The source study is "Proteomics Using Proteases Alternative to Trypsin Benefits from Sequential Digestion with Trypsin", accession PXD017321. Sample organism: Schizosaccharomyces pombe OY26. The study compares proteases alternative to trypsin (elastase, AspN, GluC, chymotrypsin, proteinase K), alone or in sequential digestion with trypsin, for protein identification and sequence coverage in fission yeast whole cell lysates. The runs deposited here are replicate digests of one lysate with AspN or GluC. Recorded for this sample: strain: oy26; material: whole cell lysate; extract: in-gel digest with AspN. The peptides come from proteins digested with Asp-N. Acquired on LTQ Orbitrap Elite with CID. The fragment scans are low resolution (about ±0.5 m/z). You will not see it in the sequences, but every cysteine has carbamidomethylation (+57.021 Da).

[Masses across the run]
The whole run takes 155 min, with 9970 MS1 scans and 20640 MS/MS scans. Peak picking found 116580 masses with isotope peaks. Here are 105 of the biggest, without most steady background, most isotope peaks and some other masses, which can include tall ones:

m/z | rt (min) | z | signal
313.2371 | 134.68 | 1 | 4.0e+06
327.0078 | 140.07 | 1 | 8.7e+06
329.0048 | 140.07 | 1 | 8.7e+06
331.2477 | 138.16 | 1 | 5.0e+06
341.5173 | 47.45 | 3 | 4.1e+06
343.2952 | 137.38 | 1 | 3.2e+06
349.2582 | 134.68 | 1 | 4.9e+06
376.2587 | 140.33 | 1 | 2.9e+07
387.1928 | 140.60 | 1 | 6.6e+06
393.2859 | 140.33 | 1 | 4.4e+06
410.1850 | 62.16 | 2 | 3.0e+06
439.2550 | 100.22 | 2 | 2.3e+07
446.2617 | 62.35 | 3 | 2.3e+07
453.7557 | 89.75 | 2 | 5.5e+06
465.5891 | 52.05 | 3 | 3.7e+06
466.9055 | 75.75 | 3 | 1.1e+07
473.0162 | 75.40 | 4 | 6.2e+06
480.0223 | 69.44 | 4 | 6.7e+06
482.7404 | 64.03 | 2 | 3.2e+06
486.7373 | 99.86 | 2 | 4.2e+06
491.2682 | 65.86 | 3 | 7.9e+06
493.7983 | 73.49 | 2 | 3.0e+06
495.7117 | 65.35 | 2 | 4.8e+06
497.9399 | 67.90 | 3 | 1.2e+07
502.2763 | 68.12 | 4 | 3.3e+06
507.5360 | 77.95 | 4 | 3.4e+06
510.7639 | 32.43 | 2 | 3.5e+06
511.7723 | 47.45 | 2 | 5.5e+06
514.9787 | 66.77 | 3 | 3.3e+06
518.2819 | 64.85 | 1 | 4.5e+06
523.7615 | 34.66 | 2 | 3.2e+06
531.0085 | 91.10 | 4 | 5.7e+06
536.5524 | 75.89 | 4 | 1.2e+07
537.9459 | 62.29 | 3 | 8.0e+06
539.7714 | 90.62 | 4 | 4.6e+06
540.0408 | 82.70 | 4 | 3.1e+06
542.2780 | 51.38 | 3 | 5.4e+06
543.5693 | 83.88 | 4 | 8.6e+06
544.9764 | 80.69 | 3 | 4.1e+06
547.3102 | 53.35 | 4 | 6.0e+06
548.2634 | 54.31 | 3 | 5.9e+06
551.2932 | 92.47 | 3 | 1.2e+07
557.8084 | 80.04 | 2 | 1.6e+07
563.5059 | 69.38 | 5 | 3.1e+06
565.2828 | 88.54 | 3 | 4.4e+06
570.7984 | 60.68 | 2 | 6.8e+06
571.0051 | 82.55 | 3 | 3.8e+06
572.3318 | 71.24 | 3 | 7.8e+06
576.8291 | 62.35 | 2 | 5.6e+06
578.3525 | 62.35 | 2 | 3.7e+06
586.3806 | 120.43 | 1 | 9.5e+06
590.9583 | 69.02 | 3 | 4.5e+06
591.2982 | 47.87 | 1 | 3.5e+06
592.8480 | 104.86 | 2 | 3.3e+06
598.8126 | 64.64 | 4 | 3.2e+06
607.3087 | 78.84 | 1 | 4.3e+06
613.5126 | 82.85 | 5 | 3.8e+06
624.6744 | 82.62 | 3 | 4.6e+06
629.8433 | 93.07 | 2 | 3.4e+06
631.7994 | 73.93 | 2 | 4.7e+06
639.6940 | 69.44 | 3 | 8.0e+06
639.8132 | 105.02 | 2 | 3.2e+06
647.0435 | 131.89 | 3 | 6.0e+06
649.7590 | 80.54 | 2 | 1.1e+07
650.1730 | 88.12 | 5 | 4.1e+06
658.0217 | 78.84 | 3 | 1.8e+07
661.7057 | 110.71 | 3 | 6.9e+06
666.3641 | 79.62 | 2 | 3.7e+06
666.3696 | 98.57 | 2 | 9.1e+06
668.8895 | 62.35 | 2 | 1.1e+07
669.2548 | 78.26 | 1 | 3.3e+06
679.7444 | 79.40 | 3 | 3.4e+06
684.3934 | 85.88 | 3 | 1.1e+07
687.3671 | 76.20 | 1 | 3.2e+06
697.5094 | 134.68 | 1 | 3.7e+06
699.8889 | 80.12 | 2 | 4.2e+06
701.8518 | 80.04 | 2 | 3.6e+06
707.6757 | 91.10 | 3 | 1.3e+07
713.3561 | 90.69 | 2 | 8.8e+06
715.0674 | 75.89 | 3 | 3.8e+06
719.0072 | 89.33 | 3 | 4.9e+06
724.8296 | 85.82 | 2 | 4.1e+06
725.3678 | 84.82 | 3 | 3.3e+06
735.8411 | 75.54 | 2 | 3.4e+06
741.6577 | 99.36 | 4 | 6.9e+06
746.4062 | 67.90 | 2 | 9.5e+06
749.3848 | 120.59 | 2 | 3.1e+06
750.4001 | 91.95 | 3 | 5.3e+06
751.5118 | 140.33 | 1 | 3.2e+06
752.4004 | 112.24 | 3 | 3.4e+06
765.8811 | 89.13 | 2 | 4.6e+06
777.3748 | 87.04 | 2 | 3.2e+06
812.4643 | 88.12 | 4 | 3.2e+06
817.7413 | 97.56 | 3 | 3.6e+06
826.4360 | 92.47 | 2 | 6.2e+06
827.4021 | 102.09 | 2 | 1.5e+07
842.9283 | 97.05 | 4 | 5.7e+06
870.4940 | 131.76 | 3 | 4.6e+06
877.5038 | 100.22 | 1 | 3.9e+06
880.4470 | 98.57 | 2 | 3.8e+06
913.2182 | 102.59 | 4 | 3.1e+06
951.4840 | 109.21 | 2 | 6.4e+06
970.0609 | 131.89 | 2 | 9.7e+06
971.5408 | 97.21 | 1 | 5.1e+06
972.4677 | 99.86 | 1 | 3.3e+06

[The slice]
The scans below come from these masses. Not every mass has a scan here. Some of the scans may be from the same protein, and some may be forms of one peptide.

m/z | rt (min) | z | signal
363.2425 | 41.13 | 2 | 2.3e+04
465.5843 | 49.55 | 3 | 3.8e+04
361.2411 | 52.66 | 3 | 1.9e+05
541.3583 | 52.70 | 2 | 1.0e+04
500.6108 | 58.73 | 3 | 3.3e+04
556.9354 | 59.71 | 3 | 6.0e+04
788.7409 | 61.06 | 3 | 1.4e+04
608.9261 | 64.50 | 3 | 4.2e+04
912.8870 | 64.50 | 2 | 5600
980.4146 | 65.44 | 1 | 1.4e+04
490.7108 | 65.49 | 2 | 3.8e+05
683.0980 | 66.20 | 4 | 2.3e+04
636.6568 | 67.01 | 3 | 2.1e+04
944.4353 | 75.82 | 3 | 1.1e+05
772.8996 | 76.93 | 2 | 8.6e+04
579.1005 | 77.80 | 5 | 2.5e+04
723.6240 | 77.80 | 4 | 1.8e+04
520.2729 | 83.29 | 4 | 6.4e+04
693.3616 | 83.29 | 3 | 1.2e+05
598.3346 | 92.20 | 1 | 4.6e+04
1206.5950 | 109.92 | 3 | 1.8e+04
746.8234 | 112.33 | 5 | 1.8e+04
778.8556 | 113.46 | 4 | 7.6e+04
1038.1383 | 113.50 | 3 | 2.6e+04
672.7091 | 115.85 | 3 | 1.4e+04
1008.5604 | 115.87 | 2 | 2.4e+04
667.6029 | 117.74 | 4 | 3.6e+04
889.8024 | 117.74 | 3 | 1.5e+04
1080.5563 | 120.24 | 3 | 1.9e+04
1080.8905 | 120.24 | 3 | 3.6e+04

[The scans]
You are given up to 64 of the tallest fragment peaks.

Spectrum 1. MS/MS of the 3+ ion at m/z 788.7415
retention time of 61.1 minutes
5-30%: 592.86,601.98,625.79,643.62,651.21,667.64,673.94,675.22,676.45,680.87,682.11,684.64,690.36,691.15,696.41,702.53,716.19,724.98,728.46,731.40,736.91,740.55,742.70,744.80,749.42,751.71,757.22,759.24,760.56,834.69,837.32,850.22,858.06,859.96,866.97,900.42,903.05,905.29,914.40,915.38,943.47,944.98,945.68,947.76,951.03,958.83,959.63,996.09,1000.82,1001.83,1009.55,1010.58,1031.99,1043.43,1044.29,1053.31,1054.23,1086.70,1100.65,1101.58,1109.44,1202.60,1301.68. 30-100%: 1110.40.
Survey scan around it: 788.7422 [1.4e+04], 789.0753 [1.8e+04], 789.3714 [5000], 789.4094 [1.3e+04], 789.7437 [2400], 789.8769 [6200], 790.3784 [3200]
Top candidate: DSVASLQKECKIKSNTVESLQ (fairly confident)
Labelled peaks: 1031.99 [y18++], 944.98 [b17++], 1009.55 [b18++], 1053.31 [b19++], 702.53 [b19+++], 1109.44 [b20++]

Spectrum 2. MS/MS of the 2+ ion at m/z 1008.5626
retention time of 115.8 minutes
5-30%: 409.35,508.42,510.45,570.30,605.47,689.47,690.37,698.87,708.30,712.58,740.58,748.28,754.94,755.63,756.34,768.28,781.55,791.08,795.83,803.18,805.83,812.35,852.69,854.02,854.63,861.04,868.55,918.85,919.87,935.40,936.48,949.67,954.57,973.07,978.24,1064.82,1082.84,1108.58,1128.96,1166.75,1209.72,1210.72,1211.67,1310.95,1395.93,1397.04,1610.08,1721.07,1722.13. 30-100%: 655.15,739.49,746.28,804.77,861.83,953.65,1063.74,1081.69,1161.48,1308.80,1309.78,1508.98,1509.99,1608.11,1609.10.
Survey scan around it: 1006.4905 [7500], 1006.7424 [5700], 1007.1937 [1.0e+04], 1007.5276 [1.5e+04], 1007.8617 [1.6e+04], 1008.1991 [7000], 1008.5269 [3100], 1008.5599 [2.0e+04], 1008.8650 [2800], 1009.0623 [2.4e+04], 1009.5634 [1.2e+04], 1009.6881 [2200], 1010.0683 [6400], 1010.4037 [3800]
Top candidate: DLLARGIDVQQVSLVINY (confident)
Labelled peaks: 409.35 [y3], 508.42 [y4], 1063.74 [y9], 739.49 [b7], 854.63 [b8], 953.65 [b9], 1081.69 [b10], 1209.72 [b11], 605.47 [b11++], 1308.80 [b12], 655.15 [b12++], 1395.93 [b13], 1508.98 [b14], 1608.11 [b15], 804.77 [b15++], 1721.07 [b16], 861.04 [b16++], 954.57 [b9 isotope], 1064.82 [y9 isotope], 1082.84 [b10 isotope], 1210.72 [b11 isotope], 1309.78 [b12 isotope], 1397.04 [b13 isotope], 1609.10 [b15 isotope], 1722.13 [b16 isotope]

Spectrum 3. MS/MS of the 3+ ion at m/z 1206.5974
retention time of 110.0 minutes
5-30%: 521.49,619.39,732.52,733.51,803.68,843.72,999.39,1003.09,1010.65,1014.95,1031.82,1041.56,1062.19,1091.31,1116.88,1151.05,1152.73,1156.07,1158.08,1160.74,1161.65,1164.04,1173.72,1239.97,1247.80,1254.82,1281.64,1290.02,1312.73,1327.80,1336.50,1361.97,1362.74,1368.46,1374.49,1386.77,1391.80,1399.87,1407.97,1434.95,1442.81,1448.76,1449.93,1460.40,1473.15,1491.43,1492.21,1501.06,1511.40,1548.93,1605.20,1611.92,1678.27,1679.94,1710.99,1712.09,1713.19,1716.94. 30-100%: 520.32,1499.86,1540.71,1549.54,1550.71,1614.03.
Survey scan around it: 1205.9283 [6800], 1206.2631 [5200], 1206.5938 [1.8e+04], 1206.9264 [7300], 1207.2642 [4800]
Top candidate: DALEQLTNEKNELIVSLEQSNSNNEALVEERS via the M+2 peak (tentative); DALEQLTNEKNELIVSLEQSN[Deamidated]SNNEALVEERS via the M+1 peak (doubtful)
Either deamidation, or the instrument picked a heavier isotope.
Labelled peaks (top candidate): 520.32 [y4], 619.39 [y5], 732.52 [y6], 1160.74 [y10], 1247.80 [y11], 1448.76 [y13], 1003.09 [y18++], 1611.92 [b14], 1710.99 [b15], 1442.81 [b26++], 1548.93 [b28++], 1678.27 [b30++], 521.49 [y4 isotope], 733.51 [y6 isotope], 1161.65 [y10 isotope], 1449.93 [y13 isotope], 1712.09 [b15 isotope]

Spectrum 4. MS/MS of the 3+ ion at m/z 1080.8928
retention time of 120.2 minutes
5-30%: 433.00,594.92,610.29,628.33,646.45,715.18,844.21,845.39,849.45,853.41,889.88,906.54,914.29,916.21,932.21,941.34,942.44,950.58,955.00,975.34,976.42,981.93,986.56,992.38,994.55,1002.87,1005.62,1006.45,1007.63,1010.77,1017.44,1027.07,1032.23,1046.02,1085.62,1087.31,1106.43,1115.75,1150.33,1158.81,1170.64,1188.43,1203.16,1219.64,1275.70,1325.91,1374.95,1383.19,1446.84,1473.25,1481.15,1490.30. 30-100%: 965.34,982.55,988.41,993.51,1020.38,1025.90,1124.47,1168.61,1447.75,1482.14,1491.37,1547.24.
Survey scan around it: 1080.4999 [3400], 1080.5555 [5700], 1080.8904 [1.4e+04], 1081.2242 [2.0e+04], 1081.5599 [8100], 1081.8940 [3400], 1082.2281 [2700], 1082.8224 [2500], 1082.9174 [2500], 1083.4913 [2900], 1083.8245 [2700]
Top candidate: DDLQSKLSVVSSEYENLLLISSQTNKSLE via the M+1 peak (leaning); DDLQSKLSVVSSEYEN[Deamidated]LLLISSQTNKSLE (doubtful)
Either deamidation, or the instrument picked a heavier isotope.
Labelled peaks (top candidate): 906.54 [y8], 993.51 [y9], 1106.43 [y10], 1219.64 [y11], 610.29 [y11++], 845.39 [y15++], 986.56 [b9], 1085.62 [b10], 1124.47 [b20++], 1325.91 [b24++], 1383.19 [b25++], 1446.84 [b26++], 1490.30 [b27++], 1547.24 [b28++], 1158.81 [b21-H2O++], 994.55 [y9 isotope]

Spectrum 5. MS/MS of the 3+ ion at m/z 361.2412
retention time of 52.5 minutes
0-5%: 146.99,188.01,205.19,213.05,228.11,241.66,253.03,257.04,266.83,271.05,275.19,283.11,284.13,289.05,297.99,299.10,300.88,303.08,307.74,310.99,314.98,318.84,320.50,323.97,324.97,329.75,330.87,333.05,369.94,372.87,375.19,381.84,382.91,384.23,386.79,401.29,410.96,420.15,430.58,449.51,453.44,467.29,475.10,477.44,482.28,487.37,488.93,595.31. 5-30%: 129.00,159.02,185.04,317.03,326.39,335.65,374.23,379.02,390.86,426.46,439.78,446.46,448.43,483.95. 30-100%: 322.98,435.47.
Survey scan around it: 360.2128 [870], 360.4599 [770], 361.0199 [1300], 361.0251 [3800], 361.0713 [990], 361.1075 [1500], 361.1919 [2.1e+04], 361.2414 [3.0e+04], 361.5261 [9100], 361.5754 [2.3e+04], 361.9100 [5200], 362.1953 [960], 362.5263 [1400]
Top candidate: DPIRILVKK (confident)
Labelled peaks: 275.19 [y2], 374.23 [y3], 487.37 [y4], 379.02 [y6++], 435.47 [y7++], 483.95 [y8++], 322.98 [y8+++], 326.39 [b3], 482.28 [b4], 595.31 [b5], 185.04 [a2], 375.19 [y3 isotope]

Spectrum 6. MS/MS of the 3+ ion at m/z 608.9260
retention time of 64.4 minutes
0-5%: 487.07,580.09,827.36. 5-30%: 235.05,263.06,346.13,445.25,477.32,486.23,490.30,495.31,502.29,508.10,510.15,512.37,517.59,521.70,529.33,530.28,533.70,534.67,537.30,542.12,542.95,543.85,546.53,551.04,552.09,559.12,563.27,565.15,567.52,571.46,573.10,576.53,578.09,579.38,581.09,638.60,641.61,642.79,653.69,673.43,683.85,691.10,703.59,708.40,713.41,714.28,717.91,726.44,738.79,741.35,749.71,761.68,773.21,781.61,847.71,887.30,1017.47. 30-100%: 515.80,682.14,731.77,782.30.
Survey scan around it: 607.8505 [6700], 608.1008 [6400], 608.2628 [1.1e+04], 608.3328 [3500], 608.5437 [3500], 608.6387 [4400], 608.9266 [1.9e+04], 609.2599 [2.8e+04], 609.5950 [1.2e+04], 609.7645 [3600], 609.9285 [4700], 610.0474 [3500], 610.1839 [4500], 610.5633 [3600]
Top candidate: DFTVSSMHGDMDQAQR (confident)
Labelled peaks: 502.29 [y4], 529.33 [y9++], 638.60 [y11++], 682.14 [y12++], 731.77 [y13++], 782.30 [y14++], 263.06 [b2], 726.44 [b13++], 515.80 [y14-H2O+++], 346.13 [b3-H2O], 445.25 [b4-H2O], 235.05 [a2]

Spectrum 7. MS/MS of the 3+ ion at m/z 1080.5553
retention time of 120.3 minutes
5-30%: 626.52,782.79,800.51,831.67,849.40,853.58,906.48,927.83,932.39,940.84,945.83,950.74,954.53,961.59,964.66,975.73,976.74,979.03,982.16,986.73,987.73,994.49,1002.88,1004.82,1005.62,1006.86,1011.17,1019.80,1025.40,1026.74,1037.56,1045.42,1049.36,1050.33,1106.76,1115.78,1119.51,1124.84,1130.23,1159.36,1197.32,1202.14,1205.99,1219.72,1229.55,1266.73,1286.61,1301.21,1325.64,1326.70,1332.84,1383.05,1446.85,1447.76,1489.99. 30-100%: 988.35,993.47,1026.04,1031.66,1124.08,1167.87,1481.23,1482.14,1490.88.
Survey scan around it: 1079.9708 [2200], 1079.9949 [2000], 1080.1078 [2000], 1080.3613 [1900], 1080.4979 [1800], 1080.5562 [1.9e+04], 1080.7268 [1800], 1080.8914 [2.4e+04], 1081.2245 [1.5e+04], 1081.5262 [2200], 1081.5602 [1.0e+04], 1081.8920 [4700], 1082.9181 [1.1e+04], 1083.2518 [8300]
Top candidate: DDLQSKLSVVSSEYENLLLISSQTNKSLE (fairly confident)
Labelled peaks: 906.48 [y8], 993.47 [y9], 1106.76 [y10], 1219.72 [y11], 1332.84 [y12], 800.51 [b7], 954.53 [b17++], 1011.17 [b18++], 1124.08 [b20++], 1167.87 [b21++], 1325.64 [b24++], 1383.05 [b25++], 1446.85 [b26++], 1031.66 [b28+++], 1481.23 [b27-H2O++], 994.49 [y9 isotope]

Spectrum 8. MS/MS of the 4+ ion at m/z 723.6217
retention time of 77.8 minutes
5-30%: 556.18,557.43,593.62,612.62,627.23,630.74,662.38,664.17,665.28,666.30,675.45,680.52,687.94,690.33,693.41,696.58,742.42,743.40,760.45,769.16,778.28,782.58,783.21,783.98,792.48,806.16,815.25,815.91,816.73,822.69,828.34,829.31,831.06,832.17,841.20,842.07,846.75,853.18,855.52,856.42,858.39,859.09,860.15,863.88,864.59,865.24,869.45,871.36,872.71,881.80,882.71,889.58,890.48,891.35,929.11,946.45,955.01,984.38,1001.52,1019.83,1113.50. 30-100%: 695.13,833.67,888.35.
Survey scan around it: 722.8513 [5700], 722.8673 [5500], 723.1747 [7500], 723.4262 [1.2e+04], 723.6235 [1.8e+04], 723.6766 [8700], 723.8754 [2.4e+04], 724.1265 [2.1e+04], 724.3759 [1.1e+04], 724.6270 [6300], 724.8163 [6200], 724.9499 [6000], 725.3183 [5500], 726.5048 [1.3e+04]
Top candidate: DQRNVELEELTSKYGKLGEENAQIK (confident)
Labelled peaks: 888.35 [y8], 1001.52 [y9], 675.45 [y12++], 783.21 [y14++], 833.67 [y15++], 742.42 [b6], 855.52 [b7], 984.38 [b8], 1113.50 [b9], 871.36 [y8-NH3]

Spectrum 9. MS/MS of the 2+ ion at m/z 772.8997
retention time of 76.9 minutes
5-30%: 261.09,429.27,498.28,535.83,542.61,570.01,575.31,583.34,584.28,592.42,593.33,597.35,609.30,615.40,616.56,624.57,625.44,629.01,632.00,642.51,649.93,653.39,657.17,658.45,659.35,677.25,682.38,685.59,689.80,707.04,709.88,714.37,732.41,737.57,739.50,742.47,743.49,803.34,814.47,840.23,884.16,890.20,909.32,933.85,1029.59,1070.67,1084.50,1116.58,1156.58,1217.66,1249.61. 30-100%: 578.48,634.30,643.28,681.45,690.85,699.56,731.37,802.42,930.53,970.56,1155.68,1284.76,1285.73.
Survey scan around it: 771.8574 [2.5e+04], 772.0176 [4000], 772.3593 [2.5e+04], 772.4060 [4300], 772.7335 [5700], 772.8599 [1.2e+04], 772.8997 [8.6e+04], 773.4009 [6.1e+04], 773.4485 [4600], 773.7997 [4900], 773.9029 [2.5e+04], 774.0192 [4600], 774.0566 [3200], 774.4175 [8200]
Top candidate: DVLTSVQARNAELE (confident)
Labelled peaks: 261.09 [y2], 575.31 [y5], 731.37 [y6], 802.42 [y7], 930.53 [y8], 1029.59 [y9], 1116.58 [y10], 1217.66 [y11], 609.30 [y11++], 429.27 [b4], 615.40 [b6], 743.49 [b7], 814.47 [b8], 970.56 [b9], 1084.50 [b10], 1155.68 [b11], 578.48 [b11++], 1284.76 [b12], 699.56 [b13++], 714.37 [y6-NH3], 498.28 [b5-H2O], 597.35 [b6-H2O], 732.41 [y6 isotope], 803.34 [y7 isotope], 1156.58 [b11 isotope], 1285.73 [b12 isotope]

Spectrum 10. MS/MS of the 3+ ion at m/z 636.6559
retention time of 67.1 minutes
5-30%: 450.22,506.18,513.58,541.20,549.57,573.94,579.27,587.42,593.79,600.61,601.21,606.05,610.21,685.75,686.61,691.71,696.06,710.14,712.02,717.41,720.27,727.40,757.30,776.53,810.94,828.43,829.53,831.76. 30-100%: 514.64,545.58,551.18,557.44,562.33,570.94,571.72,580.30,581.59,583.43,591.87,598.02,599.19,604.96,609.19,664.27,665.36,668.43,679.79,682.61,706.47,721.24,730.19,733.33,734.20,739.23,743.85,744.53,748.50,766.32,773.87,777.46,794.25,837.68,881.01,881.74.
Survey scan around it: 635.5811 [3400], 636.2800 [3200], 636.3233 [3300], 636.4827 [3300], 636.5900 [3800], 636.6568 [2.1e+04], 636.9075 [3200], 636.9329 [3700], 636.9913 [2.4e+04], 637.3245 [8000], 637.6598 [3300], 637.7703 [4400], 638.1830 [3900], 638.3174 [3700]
Top candidate: DAKNTNAILSSELTKSSE (fairly confident)
Labelled peaks: 450.22 [y4], 551.18 [y5], 664.27 [y6], 828.43 [b8], 730.19 [b14++], 794.25 [b15++], 837.68 [b16++], 881.01 [b17++]

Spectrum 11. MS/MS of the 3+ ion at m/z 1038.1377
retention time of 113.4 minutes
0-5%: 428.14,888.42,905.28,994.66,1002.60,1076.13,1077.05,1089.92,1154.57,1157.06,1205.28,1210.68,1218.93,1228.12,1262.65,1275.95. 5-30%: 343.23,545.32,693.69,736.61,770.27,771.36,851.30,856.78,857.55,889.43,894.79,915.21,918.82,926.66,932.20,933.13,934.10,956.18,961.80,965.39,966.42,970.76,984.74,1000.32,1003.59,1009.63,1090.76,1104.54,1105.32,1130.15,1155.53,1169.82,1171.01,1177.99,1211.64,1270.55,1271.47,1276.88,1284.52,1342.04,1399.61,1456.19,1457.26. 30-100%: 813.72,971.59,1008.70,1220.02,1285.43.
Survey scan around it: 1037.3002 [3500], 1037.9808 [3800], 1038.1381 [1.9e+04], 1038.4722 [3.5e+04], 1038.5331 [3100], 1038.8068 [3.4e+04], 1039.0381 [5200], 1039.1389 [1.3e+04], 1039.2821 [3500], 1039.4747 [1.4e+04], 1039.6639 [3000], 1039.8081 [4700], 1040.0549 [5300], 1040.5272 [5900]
Top candidate: DDVRMMREIEQFYNTHIEEMPMNIA (fairly confident)
Labelled peaks: 545.32 [y5], 1285.43 [y11], 1399.61 [y12], 961.80 [y23+++], 857.55 [b13++], 1089.92 [b17++], 1154.57 [b18++], 1284.52 [b20++], 889.43 [b21+++], 970.76 [b23+++], 1008.70 [b24+++]

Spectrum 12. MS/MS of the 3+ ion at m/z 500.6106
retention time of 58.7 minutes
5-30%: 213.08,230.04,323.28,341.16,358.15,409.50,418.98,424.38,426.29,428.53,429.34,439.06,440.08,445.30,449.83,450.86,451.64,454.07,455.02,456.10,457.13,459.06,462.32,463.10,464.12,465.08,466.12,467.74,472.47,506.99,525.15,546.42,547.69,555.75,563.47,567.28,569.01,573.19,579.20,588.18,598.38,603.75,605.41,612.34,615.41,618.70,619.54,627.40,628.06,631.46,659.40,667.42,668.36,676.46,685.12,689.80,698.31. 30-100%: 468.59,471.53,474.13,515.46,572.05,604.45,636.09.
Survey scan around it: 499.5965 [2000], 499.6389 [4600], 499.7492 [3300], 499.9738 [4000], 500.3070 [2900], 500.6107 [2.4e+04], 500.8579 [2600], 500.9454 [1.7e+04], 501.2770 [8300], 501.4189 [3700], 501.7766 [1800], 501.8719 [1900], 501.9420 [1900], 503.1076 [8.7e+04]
Top candidate: DNQLATNKLKNQL (confident)
Labelled peaks: 615.41 [y5], 429.34 [y7++], 515.46 [y9++], 572.05 [y10++], 636.09 [y11++], 230.04 [b2], 358.15 [b3], 685.12 [b12++], 213.08 [b2-NH3], 525.15 [b5-NH3]

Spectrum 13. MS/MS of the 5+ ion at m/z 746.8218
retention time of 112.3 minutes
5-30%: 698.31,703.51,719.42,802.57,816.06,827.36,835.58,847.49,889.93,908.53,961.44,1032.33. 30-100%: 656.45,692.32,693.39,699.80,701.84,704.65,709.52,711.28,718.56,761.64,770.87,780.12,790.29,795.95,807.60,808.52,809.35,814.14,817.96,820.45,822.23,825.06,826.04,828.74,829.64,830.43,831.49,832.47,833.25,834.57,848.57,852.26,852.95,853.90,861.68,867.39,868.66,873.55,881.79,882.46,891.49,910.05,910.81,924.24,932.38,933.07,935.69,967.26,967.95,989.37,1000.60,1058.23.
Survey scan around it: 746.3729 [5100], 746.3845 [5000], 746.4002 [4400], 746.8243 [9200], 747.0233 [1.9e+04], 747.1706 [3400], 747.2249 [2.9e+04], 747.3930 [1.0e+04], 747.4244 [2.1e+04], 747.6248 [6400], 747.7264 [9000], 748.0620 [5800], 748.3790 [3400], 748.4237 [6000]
Top candidate: DPIRILVKKDELTLEGIKQFYVAVEKEEWKL (confident)
Labelled peaks: 832.47 [y6], 961.44 [y7], 807.60 [b7], 935.69 [b8]

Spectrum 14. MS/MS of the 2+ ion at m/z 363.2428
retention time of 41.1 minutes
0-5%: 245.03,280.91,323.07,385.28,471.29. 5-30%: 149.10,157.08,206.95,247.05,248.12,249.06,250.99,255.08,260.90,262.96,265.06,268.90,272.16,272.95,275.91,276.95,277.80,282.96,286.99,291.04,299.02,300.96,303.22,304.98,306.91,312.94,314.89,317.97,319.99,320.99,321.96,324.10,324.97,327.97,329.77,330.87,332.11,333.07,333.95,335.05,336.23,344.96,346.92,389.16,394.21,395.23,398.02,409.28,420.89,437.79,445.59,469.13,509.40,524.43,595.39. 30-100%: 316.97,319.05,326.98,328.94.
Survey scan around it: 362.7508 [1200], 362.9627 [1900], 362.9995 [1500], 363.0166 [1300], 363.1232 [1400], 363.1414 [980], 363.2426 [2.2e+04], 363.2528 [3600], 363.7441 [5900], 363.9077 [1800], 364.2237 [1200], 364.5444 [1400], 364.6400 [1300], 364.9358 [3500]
Top candidate: none found

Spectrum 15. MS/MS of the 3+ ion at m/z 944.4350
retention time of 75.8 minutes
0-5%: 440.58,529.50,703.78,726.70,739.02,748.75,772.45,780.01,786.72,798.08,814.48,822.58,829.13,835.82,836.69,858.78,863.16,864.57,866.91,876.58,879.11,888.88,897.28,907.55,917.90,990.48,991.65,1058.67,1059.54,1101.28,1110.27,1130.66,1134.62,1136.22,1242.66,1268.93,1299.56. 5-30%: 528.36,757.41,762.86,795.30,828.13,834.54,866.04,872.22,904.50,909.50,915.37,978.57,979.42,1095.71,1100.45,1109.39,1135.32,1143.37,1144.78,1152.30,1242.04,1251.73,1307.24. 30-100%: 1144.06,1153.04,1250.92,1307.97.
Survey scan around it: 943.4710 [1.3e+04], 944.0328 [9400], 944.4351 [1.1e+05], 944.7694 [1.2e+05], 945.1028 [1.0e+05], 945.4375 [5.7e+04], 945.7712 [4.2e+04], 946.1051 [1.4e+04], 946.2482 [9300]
Top candidate: DGQLCYKCNQPGHIAVNCTSPVIEA (fairly confident)
Labelled peaks: 528.36 [y5], 990.48 [y9], 780.01 [b13++], 872.22 [b15++], 978.57 [b17++], 1058.67 [b18++], 1109.39 [b19++], 1152.30 [b20++], 1250.92 [b22++], 834.54 [b22+++], 1307.24 [b23++], 529.50 [y5 isotope]

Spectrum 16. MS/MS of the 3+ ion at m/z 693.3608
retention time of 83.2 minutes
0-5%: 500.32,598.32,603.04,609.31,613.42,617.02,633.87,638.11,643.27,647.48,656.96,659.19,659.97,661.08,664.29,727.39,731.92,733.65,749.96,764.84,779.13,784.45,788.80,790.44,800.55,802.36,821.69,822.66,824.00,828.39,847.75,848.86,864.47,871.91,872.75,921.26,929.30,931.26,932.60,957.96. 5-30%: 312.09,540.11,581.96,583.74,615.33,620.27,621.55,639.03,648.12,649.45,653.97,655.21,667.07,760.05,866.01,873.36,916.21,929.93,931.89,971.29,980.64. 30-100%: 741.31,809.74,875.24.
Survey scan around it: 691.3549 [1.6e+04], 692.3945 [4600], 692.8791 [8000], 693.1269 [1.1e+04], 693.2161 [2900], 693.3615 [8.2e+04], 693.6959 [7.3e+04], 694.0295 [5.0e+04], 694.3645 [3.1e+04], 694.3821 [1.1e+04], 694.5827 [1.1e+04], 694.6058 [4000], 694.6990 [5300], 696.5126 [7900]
Top candidate: DTLMHEFRTGSSRILITT (confident)
Labelled peaks: 741.31 [y13++], 809.74 [y14++], 540.11 [y14+++], 875.24 [y15++], 583.74 [y15+++], 931.89 [y16++], 621.55 [y16+++], 598.32 [b5], 727.39 [b6], 929.93 [b16++], 653.97 [b17+++], 866.01 [y15-H2O++], 873.36 [b15++ or y8-NH3]

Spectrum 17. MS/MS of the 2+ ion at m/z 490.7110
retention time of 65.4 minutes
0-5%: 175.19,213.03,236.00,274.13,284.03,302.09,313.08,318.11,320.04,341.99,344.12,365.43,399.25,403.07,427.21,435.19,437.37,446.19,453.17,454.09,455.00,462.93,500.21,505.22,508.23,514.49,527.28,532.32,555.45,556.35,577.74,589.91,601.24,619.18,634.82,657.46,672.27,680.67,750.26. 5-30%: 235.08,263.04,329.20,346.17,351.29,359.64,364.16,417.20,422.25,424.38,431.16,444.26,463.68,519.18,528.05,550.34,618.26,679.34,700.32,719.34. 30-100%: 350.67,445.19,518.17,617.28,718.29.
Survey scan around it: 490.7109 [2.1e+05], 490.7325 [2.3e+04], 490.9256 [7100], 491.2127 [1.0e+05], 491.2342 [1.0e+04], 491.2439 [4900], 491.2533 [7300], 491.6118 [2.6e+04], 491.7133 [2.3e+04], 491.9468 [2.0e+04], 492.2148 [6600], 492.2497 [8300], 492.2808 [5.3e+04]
Top candidate: DFTVSSMHG (confident)
Labelled peaks: 213.03 [y2], 344.12 [y3], 431.16 [y4], 518.17 [y5], 617.28 [y6], 718.29 [y7], 263.04 [b2], 364.16 [b3], 550.34 [b5], 500.21 [y5-H2O], 700.32 [y7-H2O], 350.67 [y7-H2O++], 424.38 [y8-H2O++], 346.17 [b3-H2O], 445.19 [b4-H2O], 532.32 [b5-H2O], 750.26 [b7-H2O], 235.08 [a2], 435.19 [a4], 446.19 [b4-H2O isotope], 519.18 [y5 isotope], 618.26 [y6 isotope], 719.34 [y7 isotope]

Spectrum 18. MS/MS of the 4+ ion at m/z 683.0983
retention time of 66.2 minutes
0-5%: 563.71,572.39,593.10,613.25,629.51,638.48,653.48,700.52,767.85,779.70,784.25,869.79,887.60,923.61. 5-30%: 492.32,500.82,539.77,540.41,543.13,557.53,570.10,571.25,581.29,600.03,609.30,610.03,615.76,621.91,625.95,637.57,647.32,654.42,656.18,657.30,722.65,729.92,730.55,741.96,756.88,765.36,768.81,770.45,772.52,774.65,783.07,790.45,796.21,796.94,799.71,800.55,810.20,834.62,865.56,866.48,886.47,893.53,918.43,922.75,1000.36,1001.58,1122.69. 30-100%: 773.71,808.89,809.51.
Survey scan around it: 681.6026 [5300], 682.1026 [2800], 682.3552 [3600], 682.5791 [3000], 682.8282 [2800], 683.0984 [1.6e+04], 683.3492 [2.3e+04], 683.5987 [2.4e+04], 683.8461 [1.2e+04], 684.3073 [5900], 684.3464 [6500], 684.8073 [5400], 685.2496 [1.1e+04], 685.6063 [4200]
Top candidate: DDLKNNGENIASLQTEIEKKRAEN (fairly confident)
Labelled peaks: 729.92 [y12++], 773.71 [y13++], 808.89 [y14++], 865.56 [y15++], 922.75 [y16++], 886.47 [b8], 1000.36 [b9], 500.82 [b9++], 557.53 [b10++]

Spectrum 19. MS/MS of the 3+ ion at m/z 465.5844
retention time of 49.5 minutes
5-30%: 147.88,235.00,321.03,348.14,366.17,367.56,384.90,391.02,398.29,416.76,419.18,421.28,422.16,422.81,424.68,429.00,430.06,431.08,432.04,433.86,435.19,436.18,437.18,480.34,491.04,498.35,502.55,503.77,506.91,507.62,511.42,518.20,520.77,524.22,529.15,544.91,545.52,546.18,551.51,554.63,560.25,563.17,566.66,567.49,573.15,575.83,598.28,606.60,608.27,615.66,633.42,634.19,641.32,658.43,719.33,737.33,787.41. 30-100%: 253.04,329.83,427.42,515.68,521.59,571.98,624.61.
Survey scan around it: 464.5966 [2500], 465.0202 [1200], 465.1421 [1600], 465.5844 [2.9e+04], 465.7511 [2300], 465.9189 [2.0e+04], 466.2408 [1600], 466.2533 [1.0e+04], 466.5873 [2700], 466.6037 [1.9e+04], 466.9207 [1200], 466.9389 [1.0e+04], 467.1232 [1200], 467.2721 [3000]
Top candidate: DHLNQEIRLKE (confident)
Labelled peaks: 147.88 [y1], 545.52 [y4], 658.43 [y5], 329.83 [y5++], 787.41 [y6], 515.68 [y8++], 571.98 [y9++], 427.42 [y10+++], 253.04 [b2], 366.17 [b3], 480.34 [b4], 608.27 [b5], 737.33 [b6], 503.77 [b8++], 560.25 [b9++], 624.61 [b10++], 348.14 [b3-H2O]

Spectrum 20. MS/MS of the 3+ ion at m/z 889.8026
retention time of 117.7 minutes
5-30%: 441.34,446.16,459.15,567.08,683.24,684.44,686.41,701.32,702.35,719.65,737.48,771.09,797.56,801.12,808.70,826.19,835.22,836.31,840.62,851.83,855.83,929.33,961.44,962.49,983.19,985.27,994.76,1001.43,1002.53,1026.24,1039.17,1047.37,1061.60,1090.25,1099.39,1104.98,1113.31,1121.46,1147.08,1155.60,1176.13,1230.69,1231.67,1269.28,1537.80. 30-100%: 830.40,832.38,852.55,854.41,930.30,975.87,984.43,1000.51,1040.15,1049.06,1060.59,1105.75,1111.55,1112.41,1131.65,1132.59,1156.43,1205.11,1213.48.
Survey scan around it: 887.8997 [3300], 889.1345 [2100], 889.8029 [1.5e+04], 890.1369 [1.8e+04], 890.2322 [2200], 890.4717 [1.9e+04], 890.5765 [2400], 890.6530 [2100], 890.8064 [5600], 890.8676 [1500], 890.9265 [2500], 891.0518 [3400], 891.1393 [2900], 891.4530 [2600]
Top candidate: DELTLEGIKQFYVAVEKEEWKL (confident)
Labelled peaks: 446.16 [y3], 832.38 [y6], 961.44 [y7], 1060.59 [y8], 1131.65 [y9], 1230.69 [y10], 835.22 [y13++], 984.43 [y16++], 1104.98 [y18++], 1155.60 [y19++], 808.70 [y20+++], 851.83 [y21+++], 459.15 [b4], 701.32 [b6], 719.65 [b12++], 854.41 [b15++], 1047.37 [b18++], 1111.55 [b19++], 686.41 [y5-H2O], 683.24 [b6-H2O], 771.09 [y12++ or y19+++], 1061.60 [y8 isotope], 1132.59 [y9 isotope], 1231.67 [y10 isotope]

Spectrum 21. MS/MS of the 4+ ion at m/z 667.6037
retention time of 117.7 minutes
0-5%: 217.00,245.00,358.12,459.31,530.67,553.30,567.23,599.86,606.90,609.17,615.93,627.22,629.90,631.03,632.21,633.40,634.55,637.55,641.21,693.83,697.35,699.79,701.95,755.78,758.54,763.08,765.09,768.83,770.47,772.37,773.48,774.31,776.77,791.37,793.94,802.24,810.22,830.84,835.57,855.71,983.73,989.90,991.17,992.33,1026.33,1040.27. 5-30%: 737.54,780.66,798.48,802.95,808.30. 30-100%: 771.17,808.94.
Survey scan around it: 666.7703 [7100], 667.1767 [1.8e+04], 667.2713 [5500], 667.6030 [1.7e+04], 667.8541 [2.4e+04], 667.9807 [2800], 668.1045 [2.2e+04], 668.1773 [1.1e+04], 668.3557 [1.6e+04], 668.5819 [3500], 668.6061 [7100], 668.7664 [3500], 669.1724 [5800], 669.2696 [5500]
Top candidate: DELTLEGIKQFYVAVEKEEWKL (confident)
Labelled peaks: 615.93 [y10++], 771.17 [y12++], 599.86 [y14+++], 737.54 [y18+++], 808.94 [y20+++], 245.00 [b2], 217.00 [a2]

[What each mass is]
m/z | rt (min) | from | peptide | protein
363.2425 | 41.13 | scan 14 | not assigned | -
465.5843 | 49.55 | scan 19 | DHLNQEIRLKE | spo15
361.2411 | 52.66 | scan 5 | DPIRILVKK | tif1
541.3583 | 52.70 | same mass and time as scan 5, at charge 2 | DPIRILVKK | tif1
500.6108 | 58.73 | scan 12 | DNQLATNKLKNQL | spo15
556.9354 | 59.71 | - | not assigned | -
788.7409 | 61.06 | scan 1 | DSVASLQKECKIKSNTVESLQ | spo15
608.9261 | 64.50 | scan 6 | DFTVSSMHGDMDQAQR | tif1
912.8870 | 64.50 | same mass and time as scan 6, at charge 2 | DFTVSSMHGDMDQAQR | tif1
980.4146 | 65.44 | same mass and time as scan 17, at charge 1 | DFTVSSMHG | tif1
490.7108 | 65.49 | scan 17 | DFTVSSMHG | tif1
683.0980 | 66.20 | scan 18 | DDLKNNGENIASLQTEIEKKRAEN | spo15
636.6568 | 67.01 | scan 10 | DAKNTNAILSSELTKSSE | spo15
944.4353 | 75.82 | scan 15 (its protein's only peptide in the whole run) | DGQLCYKCNQPGHIAVNCTSPVIEA | byr3 (rests on one peptide)
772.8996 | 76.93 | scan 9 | DVLTSVQARNAELE | spo15
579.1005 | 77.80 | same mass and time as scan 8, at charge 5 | DQRNVELEELTSKYGKLGEENAQIK | spo15
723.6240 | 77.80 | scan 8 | DQRNVELEELTSKYGKLGEENAQIK | spo15
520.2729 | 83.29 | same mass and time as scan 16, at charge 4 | DTLMHEFRTGSSRILITT | tif1
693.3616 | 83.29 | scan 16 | DTLMHEFRTGSSRILITT | tif1
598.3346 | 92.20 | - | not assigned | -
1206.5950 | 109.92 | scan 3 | DALEQLTNEKNELIVSLEQSNSNNEALVEERS via the M+2 peak (uncertain) | spo15, if the peptide is right
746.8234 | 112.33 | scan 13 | DPIRILVKKDELTLEGIKQFYVAVEKEEWKL | tif1
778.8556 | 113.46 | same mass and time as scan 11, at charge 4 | DDVRMMREIEQFYNTHIEEMPMNIA | tif1
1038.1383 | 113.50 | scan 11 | DDVRMMREIEQFYNTHIEEMPMNIA | tif1
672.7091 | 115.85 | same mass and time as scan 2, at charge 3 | DLLARGIDVQQVSLVINY | tif1
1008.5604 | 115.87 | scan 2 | DLLARGIDVQQVSLVINY | tif1
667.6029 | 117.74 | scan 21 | DELTLEGIKQFYVAVEKEEWKL | tif1
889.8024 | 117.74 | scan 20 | DELTLEGIKQFYVAVEKEEWKL | tif1
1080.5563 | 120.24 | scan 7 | DDLQSKLSVVSSEYENLLLISSQTNKSLE | spo15
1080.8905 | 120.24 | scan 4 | DDLQSKLSVVSSEYENLLLISSQTNKSLE via the M+1 peak (uncertain) | spo15

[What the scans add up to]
- Scans 1, 4, 7, 8, 9, 10, 12, 18 and 19: 8 peptides of Sporulation-specific protein 15 (spo15, Q10411). These scans cover residues 742-759, 1018-1070, 1091-1115, 1387-1410 and 1653-1687 of its 1957 residues. Scan 3 may belong here too.
- Scans 2, 5, 6, 11, 13, 16, 17, 20 and 21: 8 peptides of ATP-dependent RNA helicase eIF4A (tif1, P47943). These scans cover residues 216-246, 282-333 and 365-389 of its 392 residues.